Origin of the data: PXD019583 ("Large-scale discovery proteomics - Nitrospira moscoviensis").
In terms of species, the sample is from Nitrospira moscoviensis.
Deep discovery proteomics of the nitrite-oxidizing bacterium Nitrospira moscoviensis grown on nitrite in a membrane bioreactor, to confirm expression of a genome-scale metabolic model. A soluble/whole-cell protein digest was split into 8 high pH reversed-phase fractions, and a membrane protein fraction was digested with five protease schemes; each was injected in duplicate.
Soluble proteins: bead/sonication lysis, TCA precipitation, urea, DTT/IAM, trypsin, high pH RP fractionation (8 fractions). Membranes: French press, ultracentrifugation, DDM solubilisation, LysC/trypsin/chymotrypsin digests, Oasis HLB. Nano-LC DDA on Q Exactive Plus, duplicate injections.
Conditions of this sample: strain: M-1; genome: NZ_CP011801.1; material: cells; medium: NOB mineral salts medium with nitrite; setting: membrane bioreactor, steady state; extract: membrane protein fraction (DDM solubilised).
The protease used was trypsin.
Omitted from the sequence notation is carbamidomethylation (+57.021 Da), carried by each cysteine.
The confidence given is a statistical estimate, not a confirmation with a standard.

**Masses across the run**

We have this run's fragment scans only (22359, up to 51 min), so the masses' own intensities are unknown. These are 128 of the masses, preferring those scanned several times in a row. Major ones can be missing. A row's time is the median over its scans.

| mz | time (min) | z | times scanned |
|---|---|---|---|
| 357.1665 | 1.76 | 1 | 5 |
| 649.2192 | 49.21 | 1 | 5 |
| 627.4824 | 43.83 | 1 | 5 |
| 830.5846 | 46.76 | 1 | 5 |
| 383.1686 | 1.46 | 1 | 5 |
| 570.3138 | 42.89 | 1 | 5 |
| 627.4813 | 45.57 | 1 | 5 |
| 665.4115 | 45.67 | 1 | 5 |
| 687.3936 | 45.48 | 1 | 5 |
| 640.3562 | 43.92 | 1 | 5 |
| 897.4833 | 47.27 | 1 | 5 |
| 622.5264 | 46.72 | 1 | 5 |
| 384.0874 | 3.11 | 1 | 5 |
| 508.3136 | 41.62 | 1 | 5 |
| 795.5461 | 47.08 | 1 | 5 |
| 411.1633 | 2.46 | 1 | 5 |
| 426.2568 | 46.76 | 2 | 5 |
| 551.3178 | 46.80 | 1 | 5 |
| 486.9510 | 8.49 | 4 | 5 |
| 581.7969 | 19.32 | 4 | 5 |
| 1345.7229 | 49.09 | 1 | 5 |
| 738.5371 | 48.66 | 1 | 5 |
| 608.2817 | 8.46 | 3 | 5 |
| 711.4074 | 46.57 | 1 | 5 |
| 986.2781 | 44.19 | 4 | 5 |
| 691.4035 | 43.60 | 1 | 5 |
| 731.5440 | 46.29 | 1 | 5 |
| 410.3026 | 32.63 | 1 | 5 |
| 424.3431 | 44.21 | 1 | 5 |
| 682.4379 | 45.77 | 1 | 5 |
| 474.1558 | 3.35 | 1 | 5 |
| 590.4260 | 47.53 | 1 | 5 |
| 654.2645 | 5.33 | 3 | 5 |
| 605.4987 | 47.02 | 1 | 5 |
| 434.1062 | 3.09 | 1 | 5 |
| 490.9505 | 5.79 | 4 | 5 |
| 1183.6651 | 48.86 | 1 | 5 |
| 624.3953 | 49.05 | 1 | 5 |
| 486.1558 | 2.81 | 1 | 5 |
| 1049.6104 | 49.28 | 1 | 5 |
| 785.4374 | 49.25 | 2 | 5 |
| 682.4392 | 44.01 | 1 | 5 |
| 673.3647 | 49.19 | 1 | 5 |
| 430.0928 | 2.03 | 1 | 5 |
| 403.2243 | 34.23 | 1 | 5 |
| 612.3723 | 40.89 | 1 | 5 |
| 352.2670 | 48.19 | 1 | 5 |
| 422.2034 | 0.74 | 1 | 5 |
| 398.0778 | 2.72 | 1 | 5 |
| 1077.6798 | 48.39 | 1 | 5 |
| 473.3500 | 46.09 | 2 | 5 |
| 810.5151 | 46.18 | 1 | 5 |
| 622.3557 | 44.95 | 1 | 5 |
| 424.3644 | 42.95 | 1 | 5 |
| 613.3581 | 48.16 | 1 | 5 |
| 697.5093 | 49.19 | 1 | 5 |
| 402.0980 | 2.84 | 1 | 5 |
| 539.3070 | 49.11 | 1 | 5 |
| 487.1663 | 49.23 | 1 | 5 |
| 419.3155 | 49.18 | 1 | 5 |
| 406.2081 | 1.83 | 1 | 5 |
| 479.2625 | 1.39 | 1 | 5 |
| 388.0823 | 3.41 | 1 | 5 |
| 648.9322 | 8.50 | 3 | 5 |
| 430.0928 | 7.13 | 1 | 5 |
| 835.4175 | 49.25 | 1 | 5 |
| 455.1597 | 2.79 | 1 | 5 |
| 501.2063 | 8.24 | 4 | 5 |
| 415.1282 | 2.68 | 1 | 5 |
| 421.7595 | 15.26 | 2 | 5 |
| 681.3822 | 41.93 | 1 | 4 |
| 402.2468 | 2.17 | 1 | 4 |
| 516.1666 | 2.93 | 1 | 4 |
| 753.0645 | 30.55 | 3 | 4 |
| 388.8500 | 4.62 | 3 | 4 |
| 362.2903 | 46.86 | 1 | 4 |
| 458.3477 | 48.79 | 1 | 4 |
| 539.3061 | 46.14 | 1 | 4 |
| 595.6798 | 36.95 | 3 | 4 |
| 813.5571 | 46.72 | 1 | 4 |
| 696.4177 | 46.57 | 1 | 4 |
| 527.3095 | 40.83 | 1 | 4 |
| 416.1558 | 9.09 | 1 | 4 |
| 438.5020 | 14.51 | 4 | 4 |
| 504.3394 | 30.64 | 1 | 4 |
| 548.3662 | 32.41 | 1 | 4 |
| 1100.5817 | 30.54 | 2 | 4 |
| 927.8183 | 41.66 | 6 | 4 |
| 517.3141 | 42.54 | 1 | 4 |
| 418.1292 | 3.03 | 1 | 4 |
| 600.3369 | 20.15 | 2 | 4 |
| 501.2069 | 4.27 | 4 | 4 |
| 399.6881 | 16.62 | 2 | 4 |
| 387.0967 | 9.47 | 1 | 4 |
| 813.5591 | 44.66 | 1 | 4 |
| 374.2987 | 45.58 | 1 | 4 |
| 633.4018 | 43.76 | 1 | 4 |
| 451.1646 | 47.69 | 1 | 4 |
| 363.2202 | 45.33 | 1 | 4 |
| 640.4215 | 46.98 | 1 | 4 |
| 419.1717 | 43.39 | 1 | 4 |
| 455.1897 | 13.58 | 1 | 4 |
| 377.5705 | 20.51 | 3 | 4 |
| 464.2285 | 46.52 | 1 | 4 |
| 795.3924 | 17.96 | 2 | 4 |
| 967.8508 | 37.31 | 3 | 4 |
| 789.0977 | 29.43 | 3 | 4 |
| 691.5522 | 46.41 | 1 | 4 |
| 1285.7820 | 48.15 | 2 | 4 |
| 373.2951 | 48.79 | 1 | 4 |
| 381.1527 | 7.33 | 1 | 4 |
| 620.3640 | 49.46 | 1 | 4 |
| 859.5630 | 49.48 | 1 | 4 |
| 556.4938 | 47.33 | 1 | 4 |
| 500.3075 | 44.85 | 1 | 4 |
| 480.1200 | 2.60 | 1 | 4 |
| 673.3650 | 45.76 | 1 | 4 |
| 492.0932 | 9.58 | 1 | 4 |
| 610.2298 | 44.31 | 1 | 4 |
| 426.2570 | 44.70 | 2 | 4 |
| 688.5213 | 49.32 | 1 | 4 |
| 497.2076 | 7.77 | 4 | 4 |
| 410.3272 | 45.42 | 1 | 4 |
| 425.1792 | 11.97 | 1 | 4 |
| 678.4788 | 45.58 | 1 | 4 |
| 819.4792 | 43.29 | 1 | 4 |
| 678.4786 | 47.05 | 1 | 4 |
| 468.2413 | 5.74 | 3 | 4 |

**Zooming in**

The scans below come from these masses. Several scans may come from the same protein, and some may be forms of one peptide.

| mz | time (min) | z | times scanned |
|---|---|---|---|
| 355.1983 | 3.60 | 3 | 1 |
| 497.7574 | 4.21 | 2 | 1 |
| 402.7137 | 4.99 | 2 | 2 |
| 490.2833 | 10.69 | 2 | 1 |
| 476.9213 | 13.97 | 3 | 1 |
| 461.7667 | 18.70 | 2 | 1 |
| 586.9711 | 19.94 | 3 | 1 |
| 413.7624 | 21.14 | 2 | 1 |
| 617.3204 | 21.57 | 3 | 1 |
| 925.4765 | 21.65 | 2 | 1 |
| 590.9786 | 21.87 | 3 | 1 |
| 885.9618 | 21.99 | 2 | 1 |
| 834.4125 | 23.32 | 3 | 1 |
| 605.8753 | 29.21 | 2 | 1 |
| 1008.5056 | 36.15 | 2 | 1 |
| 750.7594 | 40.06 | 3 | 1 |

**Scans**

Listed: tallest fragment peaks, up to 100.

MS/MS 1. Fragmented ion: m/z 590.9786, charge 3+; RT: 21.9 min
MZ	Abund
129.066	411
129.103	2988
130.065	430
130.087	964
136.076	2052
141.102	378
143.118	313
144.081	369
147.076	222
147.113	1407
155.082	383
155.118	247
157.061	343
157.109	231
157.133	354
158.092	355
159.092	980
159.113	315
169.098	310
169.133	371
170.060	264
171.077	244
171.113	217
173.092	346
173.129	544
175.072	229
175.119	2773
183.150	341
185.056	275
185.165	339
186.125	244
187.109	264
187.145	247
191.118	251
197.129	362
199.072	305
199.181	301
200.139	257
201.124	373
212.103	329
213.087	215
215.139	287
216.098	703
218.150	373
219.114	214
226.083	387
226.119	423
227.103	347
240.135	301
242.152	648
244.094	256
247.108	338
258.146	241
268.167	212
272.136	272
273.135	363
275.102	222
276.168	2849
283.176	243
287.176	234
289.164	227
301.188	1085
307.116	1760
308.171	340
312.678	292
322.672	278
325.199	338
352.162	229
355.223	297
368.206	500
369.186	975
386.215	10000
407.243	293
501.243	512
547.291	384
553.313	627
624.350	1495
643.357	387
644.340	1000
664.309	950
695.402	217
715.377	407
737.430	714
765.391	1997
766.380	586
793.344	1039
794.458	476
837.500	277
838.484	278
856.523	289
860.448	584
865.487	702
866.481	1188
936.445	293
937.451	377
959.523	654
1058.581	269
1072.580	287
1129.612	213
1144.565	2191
Candidates, best first:
- AGIPARVEAIEYDPNR, probability 99%
From: Large ribosomal subunit protein uL2 (rplB, A0A0K2GAK5)
Fragment assignments:
386.215  y3
175.119  y1
136.076  Y immonium
765.391  y13^2+
624.350  internal PARVEA
793.344  y6
369.186  y3-17
664.309  y5
865.487  b9
242.152  b3
553.313  internal PARVE
501.243  y4
368.206  y3-18
794.458  b8
129.066  b2
158.092  y1-17
325.199  internal PAR
837.500  a9
272.136  y2-17
157.109  y1-18
289.164  y2
268.167  internal GIP

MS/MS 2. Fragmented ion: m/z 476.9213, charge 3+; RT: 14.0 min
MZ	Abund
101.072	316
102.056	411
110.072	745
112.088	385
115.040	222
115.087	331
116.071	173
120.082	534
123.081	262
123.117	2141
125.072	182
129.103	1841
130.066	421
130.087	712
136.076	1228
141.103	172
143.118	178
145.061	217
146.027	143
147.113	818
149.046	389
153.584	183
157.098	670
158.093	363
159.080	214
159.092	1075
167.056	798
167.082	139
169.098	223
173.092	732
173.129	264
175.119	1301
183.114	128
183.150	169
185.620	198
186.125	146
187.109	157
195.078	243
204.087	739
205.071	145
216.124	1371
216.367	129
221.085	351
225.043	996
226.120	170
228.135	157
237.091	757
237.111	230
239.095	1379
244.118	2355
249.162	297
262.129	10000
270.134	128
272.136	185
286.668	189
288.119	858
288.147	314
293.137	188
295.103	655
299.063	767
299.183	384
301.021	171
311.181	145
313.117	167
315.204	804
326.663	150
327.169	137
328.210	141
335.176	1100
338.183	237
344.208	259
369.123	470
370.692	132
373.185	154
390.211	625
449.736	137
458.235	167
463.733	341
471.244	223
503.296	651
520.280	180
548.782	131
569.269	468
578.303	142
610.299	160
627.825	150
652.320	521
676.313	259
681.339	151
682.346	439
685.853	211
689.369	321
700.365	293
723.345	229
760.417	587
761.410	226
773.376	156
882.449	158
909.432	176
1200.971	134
Candidates, best first:
- RGRPSDAWLTNR, probability 99%
From: Putative Transposon Tn7 transposition protein TnsB (NITMOv2_0119, A0A0K2GJK8)
Fragment assignments:
175.119  y1
335.176  b6^2+
159.092  W immonium
503.296  y4
390.211  y3
760.417  y6
652.320  b6-17
112.088  R-17 immonium
158.093  y1-17
463.733  b8^2+
689.369  y5
723.345  b7-17
471.244  prec-17^3+
185.620  b3^2+
272.136  y2-17
520.280  b9^2+
909.432  b8-17
373.185  y3-17
627.825  b11^2+
326.663  b6-17^2+
370.692  b7^2+

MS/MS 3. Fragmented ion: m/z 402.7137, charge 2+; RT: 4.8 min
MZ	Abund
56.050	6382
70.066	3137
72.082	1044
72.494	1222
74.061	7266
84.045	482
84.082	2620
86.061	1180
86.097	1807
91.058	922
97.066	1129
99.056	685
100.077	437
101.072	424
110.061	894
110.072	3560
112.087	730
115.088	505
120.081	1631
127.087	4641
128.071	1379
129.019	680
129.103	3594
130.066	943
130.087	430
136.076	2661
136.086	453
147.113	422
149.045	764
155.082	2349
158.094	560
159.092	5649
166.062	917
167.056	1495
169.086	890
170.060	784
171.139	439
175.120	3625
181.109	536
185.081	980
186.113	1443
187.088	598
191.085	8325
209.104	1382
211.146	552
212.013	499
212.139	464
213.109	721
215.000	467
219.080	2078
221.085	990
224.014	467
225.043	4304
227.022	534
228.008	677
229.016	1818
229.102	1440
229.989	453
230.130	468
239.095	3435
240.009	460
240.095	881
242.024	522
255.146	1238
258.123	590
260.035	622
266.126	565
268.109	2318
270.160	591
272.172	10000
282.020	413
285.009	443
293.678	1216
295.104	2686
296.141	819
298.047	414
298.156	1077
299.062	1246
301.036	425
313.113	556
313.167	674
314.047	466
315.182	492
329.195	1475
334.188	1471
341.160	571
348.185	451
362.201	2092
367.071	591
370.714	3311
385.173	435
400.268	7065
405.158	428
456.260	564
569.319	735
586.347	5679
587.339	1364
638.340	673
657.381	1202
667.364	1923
Candidates, best first: none found

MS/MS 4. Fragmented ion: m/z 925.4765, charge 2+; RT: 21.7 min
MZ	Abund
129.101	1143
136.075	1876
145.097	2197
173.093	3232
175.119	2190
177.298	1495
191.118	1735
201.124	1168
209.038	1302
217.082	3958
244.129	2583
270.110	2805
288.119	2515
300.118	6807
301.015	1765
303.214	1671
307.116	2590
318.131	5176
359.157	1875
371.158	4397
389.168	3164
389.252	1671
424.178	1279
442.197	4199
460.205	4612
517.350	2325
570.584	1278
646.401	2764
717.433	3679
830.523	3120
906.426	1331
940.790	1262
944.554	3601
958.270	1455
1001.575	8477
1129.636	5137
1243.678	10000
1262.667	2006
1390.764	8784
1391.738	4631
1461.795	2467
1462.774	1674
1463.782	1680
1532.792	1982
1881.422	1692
Candidates, best first:
- TDTAAFNQGNLAETLRK, probability 99%
From: Uncharacterized protein (NITMOv2_3174, A0A0K2GF39)
Fragment assignments:
1243.678  y11
1390.764  y12
1001.575  y9
300.118  b3-18
318.131  b3
1129.636  y10
460.205  b5
371.158  b4-18
442.197  b5-18
217.082  b2
717.433  y6
944.554  y8
173.093  internal TA
389.168  b4
270.110  internal DTA-18
244.129  internal TAA
288.119  internal DTA
1461.795  y13
517.350  y4
145.097  internal TA-28
359.157  internal DTAA
303.214  y2
129.101  y1-18

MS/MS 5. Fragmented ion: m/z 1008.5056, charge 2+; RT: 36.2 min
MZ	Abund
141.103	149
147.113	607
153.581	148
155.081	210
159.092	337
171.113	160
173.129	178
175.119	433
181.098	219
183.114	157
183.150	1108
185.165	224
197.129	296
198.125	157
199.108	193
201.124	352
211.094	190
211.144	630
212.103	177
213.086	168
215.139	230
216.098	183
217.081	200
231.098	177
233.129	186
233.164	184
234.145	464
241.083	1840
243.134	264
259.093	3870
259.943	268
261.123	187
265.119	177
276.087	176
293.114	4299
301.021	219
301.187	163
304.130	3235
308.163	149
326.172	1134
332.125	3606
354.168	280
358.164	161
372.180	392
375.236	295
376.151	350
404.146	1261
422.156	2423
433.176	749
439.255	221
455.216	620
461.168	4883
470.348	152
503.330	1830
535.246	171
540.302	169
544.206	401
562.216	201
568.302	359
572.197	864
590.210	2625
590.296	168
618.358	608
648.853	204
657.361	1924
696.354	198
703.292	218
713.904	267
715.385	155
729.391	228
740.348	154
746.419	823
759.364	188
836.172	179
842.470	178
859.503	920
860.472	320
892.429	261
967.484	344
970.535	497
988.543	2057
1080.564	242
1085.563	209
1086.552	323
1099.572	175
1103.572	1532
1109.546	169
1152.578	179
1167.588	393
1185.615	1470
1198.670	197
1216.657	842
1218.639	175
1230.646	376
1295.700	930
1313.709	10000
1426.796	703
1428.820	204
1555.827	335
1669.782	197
Candidates, best first:
- (-17.03)-QGYEELPLDELQDRLSK, probability 99%
From: Uncharacterized protein (NITMOv2_3174, A0A0K2GF39)
Fragment assignments:
1313.709  y11
461.168  b4
293.114  internal YE
259.093  internal EE
332.125  b3
304.130  a3
590.210  b5
422.156  internal YEE
988.543  y8
657.361  y11^2+
241.083  internal EE-18
503.330  y4
1103.572  y9
404.146  internal YEE-18
326.172  internal PLD
183.150  internal LP-28
1295.700  y11-18
859.503  y7
572.197  b5-18
1216.657  y10
746.419  y6
1426.796  y12
211.144  internal LP
455.216  internal PLDE
618.358  y5
147.113  y1
970.535  y8-18
234.145  y2
372.180  internal EEL
568.302  internal PLDEL
201.124  internal LS
1555.827  y13
1086.552  y9-17
354.168  internal EEL-18
713.904  y12^2+
243.134  internal EL
215.139  internal EL-28
729.391  y6-17
439.255  internal LPLD
703.292  b6
1085.563  y9-18
562.216  a5
696.354  internal PLDELQ
1669.782  b14
173.129  internal LS-28
842.470  y7-17
265.119  internal YE-28
231.098  internal EE-28
358.164  internal LDE
183.114  internal LS-18

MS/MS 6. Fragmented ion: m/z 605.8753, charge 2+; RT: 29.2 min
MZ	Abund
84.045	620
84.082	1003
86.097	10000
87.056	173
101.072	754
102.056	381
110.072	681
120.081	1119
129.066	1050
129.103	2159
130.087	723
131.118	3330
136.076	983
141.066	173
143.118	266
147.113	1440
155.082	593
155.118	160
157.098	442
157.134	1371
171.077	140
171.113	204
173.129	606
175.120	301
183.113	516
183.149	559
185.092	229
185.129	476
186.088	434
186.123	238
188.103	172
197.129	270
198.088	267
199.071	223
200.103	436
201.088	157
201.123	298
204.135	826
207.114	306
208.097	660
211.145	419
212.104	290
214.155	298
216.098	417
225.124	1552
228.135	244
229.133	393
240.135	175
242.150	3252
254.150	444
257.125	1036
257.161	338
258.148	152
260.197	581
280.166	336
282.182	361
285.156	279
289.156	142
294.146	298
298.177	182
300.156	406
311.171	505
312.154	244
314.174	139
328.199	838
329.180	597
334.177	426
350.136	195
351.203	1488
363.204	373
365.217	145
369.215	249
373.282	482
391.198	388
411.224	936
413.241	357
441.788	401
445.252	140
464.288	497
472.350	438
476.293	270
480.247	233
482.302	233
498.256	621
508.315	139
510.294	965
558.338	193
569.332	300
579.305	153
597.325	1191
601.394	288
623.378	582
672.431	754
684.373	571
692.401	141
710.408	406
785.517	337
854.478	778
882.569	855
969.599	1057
Candidates, best first:
- LQSPLAEVILK, probability 99%
From: Uncharacterized protein (NITMOv2_3174, A0A0K2GF39)
Fragment assignments:
86.097  L/I immonium
242.150  b2
129.103  y1-18
225.124  b2-17
147.113  y1
969.599  y9
84.082  K-17 immonium
510.294  internal PLAEV
411.224  internal PLAE
882.569  y8
101.072  Q immonium
672.431  y6
130.087  y1-17
84.045  E-18 immonium
329.180  b3
623.378  internal PLAEVI
260.197  y2
311.171  b3-18
373.282  y3
472.350  y4
300.156  internal AEV
441.788  y8^2+
102.056  E immonium
282.182  internal PLA
413.241  internal LAEV
785.517  y7
280.166  internal SPL-18
214.155  a2
601.394  y5
476.293  y9-18^2+
369.215  internal SPLA
312.154  b3-17
298.177  internal SPL
314.174  internal LAE

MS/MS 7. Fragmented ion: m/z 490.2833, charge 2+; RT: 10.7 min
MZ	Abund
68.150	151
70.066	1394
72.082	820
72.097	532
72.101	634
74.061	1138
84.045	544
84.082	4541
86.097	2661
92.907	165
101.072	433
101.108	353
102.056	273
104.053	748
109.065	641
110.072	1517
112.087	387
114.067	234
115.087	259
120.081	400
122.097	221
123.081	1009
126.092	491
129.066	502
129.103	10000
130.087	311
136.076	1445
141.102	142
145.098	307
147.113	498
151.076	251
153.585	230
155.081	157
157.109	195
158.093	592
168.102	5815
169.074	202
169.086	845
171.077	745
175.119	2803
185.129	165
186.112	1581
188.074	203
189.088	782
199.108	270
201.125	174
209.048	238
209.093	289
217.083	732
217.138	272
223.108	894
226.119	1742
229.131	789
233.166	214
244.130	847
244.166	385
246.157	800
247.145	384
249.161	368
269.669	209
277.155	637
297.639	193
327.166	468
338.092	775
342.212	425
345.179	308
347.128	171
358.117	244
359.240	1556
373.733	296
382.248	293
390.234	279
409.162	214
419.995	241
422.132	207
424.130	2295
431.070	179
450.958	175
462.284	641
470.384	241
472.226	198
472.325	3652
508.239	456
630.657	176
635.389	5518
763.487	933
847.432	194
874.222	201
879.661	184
Candidates, best first:
- TDKYIIAR, probability 99%
From: Large ribosomal subunit protein uL2 (rplB, A0A0K2GAK5)
Fragment assignments:
635.389  y5
84.082  K-17 immonium
472.325  y4
175.119  y1
86.097  L/I immonium
359.240  y3
136.076  Y immonium
74.061  a1
763.487  y6
246.157  y2
229.131  y2-17
189.088  a2
217.083  b2
158.093  y1-17
327.166  b3-18
508.239  b4
342.212  y3-17
112.087  R-17 immonium
101.108  K immonium
345.179  b3
373.733  y6-17^2+
382.248  y6^2+
157.109  y1-18

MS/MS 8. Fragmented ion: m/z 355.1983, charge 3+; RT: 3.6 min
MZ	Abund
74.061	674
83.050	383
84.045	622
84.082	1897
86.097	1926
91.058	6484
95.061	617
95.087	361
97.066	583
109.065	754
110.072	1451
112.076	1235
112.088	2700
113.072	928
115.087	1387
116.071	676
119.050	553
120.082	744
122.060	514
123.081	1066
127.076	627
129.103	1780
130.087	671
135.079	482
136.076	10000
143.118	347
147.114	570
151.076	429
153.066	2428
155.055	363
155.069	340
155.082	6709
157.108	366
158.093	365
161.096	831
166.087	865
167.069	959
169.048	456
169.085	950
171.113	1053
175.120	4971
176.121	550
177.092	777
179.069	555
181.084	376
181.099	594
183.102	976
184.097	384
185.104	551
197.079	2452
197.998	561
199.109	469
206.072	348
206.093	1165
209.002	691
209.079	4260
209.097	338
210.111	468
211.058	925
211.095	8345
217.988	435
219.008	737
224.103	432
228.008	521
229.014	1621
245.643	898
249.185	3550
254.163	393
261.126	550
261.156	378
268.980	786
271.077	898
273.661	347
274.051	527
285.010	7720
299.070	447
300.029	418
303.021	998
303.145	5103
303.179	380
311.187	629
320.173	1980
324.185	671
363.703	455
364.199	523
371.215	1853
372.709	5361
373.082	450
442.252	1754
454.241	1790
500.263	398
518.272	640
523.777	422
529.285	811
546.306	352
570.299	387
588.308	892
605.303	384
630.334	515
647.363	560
Candidates, best first:
- YRPTSAGRR, probability 99%
From: Large ribosomal subunit protein uL2 (rplB, A0A0K2GAK5)
Fragment assignments:
136.076  Y immonium
372.709  y7^2+
303.145  b2-17
175.120  y1
112.088  R-17 immonium
320.173  b2
371.215  y3-17
442.252  y4-17
529.285  y5-17
74.061  T immonium
324.185  y6^2+
518.272  b4
647.363  y6
176.121  y1 iso1
364.199  y7-17^2+
630.334  y6-17
363.703  y7-18^2+
500.263  b4-18
570.299  internal PTSAGR
605.303  b5
157.108  y1-18
158.093  y1-17
546.306  y5
273.661  y5^2+

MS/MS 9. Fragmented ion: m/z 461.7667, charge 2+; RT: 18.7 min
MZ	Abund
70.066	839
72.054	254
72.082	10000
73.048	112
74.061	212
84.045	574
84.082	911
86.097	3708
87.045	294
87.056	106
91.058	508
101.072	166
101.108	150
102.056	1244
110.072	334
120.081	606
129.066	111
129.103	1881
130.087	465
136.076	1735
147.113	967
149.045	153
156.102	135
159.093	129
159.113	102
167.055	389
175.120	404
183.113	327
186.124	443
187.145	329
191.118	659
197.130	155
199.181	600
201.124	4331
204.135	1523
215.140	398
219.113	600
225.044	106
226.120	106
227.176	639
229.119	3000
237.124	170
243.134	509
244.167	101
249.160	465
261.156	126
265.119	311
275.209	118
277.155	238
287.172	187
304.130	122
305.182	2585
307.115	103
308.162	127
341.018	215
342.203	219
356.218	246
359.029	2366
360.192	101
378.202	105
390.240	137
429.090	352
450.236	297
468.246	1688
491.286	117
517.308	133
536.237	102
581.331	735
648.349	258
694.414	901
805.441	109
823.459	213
Candidates, best first:
- VELLYTGK, probability 99%
From: PepSY domain-containing protein (NITMOv2_2572, A0A0K2GDF8)
Fragment assignments:
72.082  V immonium
201.124  a2
86.097  L/I immonium
229.119  b2
305.182  y3
129.103  y1-18
136.076  Y immonium
468.246  y4
204.135  y2
102.056  E immonium
147.113  y1
84.082  K-17 immonium
694.414  y6
581.331  y5
227.176  internal LL
199.181  internal LL-28
84.045  E-18 immonium
243.134  internal EL
249.160  internal LY-28
130.087  y1-17
186.124  y2-18
215.140  internal EL-28
265.119  internal YT
450.236  y4-18
356.218  internal ELL
277.155  internal LY
342.203  b3
823.459  y7
74.061  T immonium
287.172  y3-18
237.124  internal YT-28
101.108  K immonium
390.240  internal LLY
491.286  internal LLYT
805.441  y7-18
378.202  internal LYT
360.192  internal LYT-18

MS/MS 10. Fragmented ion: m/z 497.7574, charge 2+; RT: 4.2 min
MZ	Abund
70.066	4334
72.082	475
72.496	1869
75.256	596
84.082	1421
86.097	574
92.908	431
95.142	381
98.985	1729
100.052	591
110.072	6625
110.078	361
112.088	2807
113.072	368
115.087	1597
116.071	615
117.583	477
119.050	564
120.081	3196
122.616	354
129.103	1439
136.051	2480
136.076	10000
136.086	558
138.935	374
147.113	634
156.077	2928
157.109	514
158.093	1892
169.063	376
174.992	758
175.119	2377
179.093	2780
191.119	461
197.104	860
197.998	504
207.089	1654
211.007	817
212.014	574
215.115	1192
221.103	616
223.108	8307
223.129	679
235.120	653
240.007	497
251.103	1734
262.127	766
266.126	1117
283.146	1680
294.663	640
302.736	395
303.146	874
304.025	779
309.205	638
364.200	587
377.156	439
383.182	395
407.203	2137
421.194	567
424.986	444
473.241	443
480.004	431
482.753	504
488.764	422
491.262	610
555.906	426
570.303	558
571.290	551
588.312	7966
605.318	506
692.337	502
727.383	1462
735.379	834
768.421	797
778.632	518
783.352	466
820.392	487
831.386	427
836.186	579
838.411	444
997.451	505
Candidates, best first:
- SYRPTSAGR, probability 95%
From: Large ribosomal subunit protein uL2 (rplB, A0A0K2GAK5)
Fragment assignments:
136.076  Y immonium
223.108  a2
588.312  y6
70.066  P immonium
112.088  R-17 immonium
175.119  y1
407.203  b3
158.093  y1-17
251.103  b2
727.383  y7-17
215.115  y2-17
294.663  y6^2+
491.262  y5
364.200  y7-17^2+
570.303  y6-18
571.290  y6-17
157.109  y1-18
692.337  b6
820.392  b8
473.241  y5-18

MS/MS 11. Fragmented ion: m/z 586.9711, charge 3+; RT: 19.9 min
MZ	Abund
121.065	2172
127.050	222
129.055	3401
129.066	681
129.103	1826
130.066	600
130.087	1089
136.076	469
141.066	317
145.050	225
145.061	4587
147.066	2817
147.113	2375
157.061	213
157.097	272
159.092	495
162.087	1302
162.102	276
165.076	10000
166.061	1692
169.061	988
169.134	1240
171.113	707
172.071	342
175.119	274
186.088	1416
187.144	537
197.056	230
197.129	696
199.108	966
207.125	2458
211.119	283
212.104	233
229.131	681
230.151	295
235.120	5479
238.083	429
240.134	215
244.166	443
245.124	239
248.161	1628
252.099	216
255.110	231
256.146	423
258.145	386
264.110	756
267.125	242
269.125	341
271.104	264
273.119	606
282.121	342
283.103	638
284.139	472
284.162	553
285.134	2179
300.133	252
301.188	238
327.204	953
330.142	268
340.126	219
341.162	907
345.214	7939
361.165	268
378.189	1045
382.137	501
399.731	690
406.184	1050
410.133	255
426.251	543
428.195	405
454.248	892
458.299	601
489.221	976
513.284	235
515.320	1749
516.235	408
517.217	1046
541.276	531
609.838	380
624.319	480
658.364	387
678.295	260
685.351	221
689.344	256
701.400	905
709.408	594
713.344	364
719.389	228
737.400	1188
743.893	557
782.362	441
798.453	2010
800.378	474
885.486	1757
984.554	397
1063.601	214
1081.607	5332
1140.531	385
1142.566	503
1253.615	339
Candidates, best first:
- SGQGNPHPVSPWGLPTK, probability 99%
From: Large ribosomal subunit protein uL2 (rplB, A0A0K2GAK5)
Fragment assignments:
345.214  y3
1081.607  y10
145.061  b2
147.113  y1
798.453  y7
129.103  y1-18
885.486  y8
515.320  y5
248.161  y2
130.087  y1-17
406.184  internal GNPH
327.204  y3-18
341.162  internal PWG
701.400  y6
454.248  internal PWGL
399.731  y7^2+
273.119  b3
458.299  y4
743.893  y14^2+
284.162  internal PVS
159.092  W immonium
624.319  internal PVSPWG
428.195  internal SPWG
984.554  y9
658.364  y12^2+
609.838  y11^2+
269.125  internal GNP
230.151  y2-18
330.142  b4
678.295  b7
300.133  internal QGN
245.124  a3
255.110  b3-18
127.050  b2-18
1063.601  y10-18

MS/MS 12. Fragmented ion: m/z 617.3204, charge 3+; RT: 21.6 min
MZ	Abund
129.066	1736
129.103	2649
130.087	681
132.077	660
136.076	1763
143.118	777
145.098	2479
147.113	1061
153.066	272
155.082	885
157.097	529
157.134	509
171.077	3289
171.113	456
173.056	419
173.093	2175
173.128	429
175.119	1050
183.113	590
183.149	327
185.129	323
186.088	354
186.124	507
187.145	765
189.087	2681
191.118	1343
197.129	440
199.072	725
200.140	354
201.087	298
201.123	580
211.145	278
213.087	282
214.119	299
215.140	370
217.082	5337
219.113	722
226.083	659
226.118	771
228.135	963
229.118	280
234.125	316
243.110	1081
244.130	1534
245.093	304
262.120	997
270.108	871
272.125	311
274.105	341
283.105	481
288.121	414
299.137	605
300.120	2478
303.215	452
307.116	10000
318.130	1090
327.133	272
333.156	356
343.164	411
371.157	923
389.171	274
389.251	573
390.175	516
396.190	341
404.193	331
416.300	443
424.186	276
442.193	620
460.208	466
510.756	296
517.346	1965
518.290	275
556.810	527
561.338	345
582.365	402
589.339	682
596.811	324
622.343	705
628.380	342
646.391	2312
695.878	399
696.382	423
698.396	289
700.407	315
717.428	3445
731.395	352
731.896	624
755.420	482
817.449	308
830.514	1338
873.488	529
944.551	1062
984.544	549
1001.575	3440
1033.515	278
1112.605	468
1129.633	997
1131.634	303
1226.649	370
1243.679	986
Same neutral mass as scan 4, in a different charge state and at about the same time. Shared peaks include scan 4's b5, y2, y4, y6, y8, y9, y10 and y11.
Candidates, best first:
- TDTAAFNQGNLAETLRK, probability 99%
From: Uncharacterized protein (NITMOv2_3174, A0A0K2GF39)
Fragment assignments:
217.082  b2
717.428  y6
1001.575  y9
189.087  a2
129.103  y1-18
145.098  internal TA-28
300.120  b3-18
646.391  y5
173.093  internal TA
517.346  y4
244.130  internal TAA
191.118  internal AF-28
830.514  y7
318.130  b3
243.110  internal NQ
944.551  y8
147.113  y1
1129.633  y10
262.120  internal FN
1243.679  y11
228.135  internal NL
371.157  b4-18
155.082  internal TA-18
270.108  internal DTA-18
226.118  internal TAA-18
187.145  internal TL-28
199.072  b2-18
219.113  internal AF
622.343  y11^2+
130.087  y1-17
731.896  y13^2+ iso1
442.193  b5-18
984.544  y9-17
556.810  y10-17^2+
390.175  internal FNQ
157.134  internal LA-28
1112.605  y10-17
460.208  b5
303.215  y2
416.300  y3
197.129  internal TL-18
696.382  y12^2+ iso1
288.121  internal DTA
695.878  y12^2+
215.140  internal TL
1226.649  y11-17
333.156  internal AFN
186.088  internal QG
200.140  y3-17^2+
731.395  y13^2+
628.380  y5-18
404.193  internal AAFN
185.129  internal LA
234.125  internal FN-28
700.407  y6-17
817.449  y15^2+
201.087  internal AE
389.171  b4

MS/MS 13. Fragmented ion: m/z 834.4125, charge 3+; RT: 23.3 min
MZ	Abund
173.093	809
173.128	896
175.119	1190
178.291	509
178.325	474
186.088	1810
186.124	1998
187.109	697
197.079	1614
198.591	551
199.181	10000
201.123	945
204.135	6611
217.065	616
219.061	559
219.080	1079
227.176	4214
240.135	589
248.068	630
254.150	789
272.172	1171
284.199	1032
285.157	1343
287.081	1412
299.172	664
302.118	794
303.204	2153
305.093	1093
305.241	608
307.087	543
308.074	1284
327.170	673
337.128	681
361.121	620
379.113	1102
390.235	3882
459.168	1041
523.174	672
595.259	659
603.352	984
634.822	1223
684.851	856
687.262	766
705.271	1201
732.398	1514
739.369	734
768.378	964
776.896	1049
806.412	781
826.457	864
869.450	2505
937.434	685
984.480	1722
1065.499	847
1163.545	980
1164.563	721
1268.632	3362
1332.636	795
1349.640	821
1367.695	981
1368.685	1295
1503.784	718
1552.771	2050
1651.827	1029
Candidates, best first:
- ILGSCM(+15.99)ATVGQVGNLDHENVSVGK, probability 99%
From: Large ribosomal subunit protein uL2 (rplB, A0A0K2GAK5)
Fragment assignments:
199.181  a2
204.135  y2
227.176  b2
390.235  y4
1268.632  y12
869.450  y8
303.204  y3
1552.771  y15
186.124  y2-18
186.088  internal GQ
984.480  y9
732.398  y7
287.081  internal GSC-18
285.157  internal VGQ
308.074  internal CM(+15.99)
634.822  y12^2+
379.113  internal CM(+15.99)A
305.093  internal GSC
219.080  internal M(+15.99)A
776.896  y15^2+
284.199  b3
1651.827  y16
603.352  y6
1367.695  y13
768.378  y15-17^2+
201.123  internal TV
173.128  internal TV-28
173.093  internal AT
739.369  y14-18^2+
187.109  y2-17

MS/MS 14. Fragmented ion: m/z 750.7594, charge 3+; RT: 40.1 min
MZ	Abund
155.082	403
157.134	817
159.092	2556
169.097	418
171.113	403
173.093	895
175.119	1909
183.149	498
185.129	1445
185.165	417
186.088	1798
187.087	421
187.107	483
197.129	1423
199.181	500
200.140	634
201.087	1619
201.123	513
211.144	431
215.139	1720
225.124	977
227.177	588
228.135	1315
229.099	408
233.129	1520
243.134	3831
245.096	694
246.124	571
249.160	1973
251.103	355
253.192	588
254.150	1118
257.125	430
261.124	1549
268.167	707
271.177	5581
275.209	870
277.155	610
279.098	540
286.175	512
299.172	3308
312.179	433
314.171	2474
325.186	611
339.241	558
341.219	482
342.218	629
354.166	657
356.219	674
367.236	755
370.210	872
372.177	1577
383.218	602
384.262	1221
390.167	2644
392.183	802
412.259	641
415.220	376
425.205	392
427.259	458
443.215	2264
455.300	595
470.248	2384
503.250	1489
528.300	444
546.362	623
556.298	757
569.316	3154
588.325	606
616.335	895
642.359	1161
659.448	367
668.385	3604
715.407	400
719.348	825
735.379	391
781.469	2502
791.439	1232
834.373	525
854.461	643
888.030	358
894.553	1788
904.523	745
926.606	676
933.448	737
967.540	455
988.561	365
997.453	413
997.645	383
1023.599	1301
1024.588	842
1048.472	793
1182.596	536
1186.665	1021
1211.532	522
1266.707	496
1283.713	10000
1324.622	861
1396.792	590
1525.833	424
Candidates, best first:
- AGGILAELEIPYELLVVSAHR, probability 99%
From: N5-carboxyaminoimidazole ribonucleotide mutase (purE, A0A0K2GI72)
Fragment assignments:
1283.713  y11
271.177  a4
668.385  y6
299.172  b4
569.316  y5
390.167  internal PYE
781.469  y7
314.171  internal LAE
470.248  y4
443.215  internal AELE
175.119  y1
186.088  b3
894.553  y8
372.177  internal ELE
503.250  internal EIPY
228.135  internal GGI
1023.599  y9
384.262  a5
642.359  y11^2+
1186.665  y10
616.335  internal PYELL
268.167  internal VVS-18
356.219  internal LEI
354.166  internal ELE-18
854.461  b9
412.259  b5
383.218  y3
1396.792  y12
286.175  internal VVS
341.219  internal GGIL
427.259  internal ILAE
967.540  b10
312.179  y2
1525.833  y13
715.407  internal PYELLV

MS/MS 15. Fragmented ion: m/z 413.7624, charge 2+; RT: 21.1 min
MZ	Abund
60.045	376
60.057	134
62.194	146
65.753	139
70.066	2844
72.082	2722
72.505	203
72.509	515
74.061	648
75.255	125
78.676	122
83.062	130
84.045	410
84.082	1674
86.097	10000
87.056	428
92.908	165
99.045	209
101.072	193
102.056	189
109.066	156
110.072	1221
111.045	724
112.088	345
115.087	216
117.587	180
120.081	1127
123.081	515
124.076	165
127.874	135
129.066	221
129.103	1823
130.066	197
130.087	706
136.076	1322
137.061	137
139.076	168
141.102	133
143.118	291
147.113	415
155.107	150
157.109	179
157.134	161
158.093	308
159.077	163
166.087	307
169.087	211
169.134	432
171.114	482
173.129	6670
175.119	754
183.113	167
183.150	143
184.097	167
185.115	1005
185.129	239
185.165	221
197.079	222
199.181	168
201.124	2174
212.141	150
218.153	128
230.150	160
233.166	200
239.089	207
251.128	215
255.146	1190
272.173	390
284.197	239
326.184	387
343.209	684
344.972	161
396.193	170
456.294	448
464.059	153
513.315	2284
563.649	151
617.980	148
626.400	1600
Candidates, best first:
- SLLGLAPR, probability 99%
From: P-type copper-exporting ATPase (actP, A0A0K2GE73)
Fragment assignments:
86.097  L/I immonium
173.129  a2
70.066  P immonium
513.315  y5
201.124  b2
626.400  y6
255.146  y2-17
175.119  y1
343.209  y3
171.114  internal LG
456.294  y4
272.173  y2
326.184  y3-17
60.045  a1
112.088  R-17 immonium
158.093  y1-17
143.118  internal LG-28
185.129  internal LA
284.197  internal LLG
157.109  y1-18
183.113  b2-18
157.134  internal LA-28

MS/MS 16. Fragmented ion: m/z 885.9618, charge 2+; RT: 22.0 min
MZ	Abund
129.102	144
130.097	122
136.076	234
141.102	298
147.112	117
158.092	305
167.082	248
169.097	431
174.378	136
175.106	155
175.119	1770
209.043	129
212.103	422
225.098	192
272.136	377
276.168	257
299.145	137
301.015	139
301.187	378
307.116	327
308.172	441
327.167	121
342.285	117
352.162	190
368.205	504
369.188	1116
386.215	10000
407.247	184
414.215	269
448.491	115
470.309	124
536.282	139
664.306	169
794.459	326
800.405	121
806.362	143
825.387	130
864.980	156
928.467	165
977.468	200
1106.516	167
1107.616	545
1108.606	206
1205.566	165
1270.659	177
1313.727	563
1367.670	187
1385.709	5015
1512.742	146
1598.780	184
Same neutral mass as scan 1, in a different charge state and at about the same time. Shared peaks include scan 1's b8, y1, y3 and y5.
Candidates, best first:
- AGIPARVEAIEYDPNR, probability 90%
From: Large ribosomal subunit protein uL2 (rplB, A0A0K2GAK5)
Fragment assignments:
386.215  y3
1385.709  b13
175.119  y1
369.188  y3-17
1107.616  b11
368.205  y3-18
169.097  internal PA
212.103  internal PN
272.136  y2-17
794.459  b8
158.092  y1-17
141.102  internal PA-28
136.076  Y immonium
977.468  y8
664.306  y5
1106.516  y9
1205.566  y10
1512.742  y13-17

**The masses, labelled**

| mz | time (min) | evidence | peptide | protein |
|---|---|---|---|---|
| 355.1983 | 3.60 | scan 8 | YRPTSAGRR | rplB |
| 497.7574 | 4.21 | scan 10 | SYRPTSAGR | rplB |
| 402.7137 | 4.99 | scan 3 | unknown | - |
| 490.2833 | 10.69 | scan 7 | TDKYIIAR | rplB |
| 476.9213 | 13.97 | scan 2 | RGRPSDAWLTNR | Putative Transposon Tn7 transposition protein TnsB (A0A0K2GJK8) |
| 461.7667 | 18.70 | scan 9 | VELLYTGK | PepSY domain-containing protein (A0A0K2GDF8) |
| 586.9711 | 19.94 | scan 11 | SGQGNPHPVSPWGLPTK | rplB |
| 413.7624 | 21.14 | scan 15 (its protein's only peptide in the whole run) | SLLGLAPR | actP (rests on one peptide) |
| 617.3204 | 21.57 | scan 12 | TDTAAFNQGNLAETLRK | Uncharacterized protein (A0A0K2GF39) |
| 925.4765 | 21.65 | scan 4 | TDTAAFNQGNLAETLRK | Uncharacterized protein (A0A0K2GF39) |
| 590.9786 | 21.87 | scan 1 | AGIPARVEAIEYDPNR | rplB |
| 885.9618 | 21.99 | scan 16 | AGIPARVEAIEYDPNR | rplB |
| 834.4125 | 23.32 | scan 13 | ILGSCM(+15.99)ATVGQVGNLDHENVSVGK | rplB |
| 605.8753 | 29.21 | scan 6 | LQSPLAEVILK | Uncharacterized protein (A0A0K2GF39) |
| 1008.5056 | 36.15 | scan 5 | (-17.03)-QGYEELPLDELQDRLSK | Uncharacterized protein (A0A0K2GF39) |
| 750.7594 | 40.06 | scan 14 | AGGILAELEIPYELLVVSAHR | purE |

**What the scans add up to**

- Scans 1, 7, 8, 10, 11, 13 and 16: 6 peptides of Large ribosomal subunit protein uL2 (rplB, A0A0K2GAK5). These scans cover residues 5-14, 72-87, 184-207, 239-255 and 265-272 of its 280 residues.
- Scans 4, 5, 6 and 12: 3 peptides of Uncharacterized protein (NITMOv2_3174, A0A0K2GF39). These scans cover residues 42-86 of its 89 residues.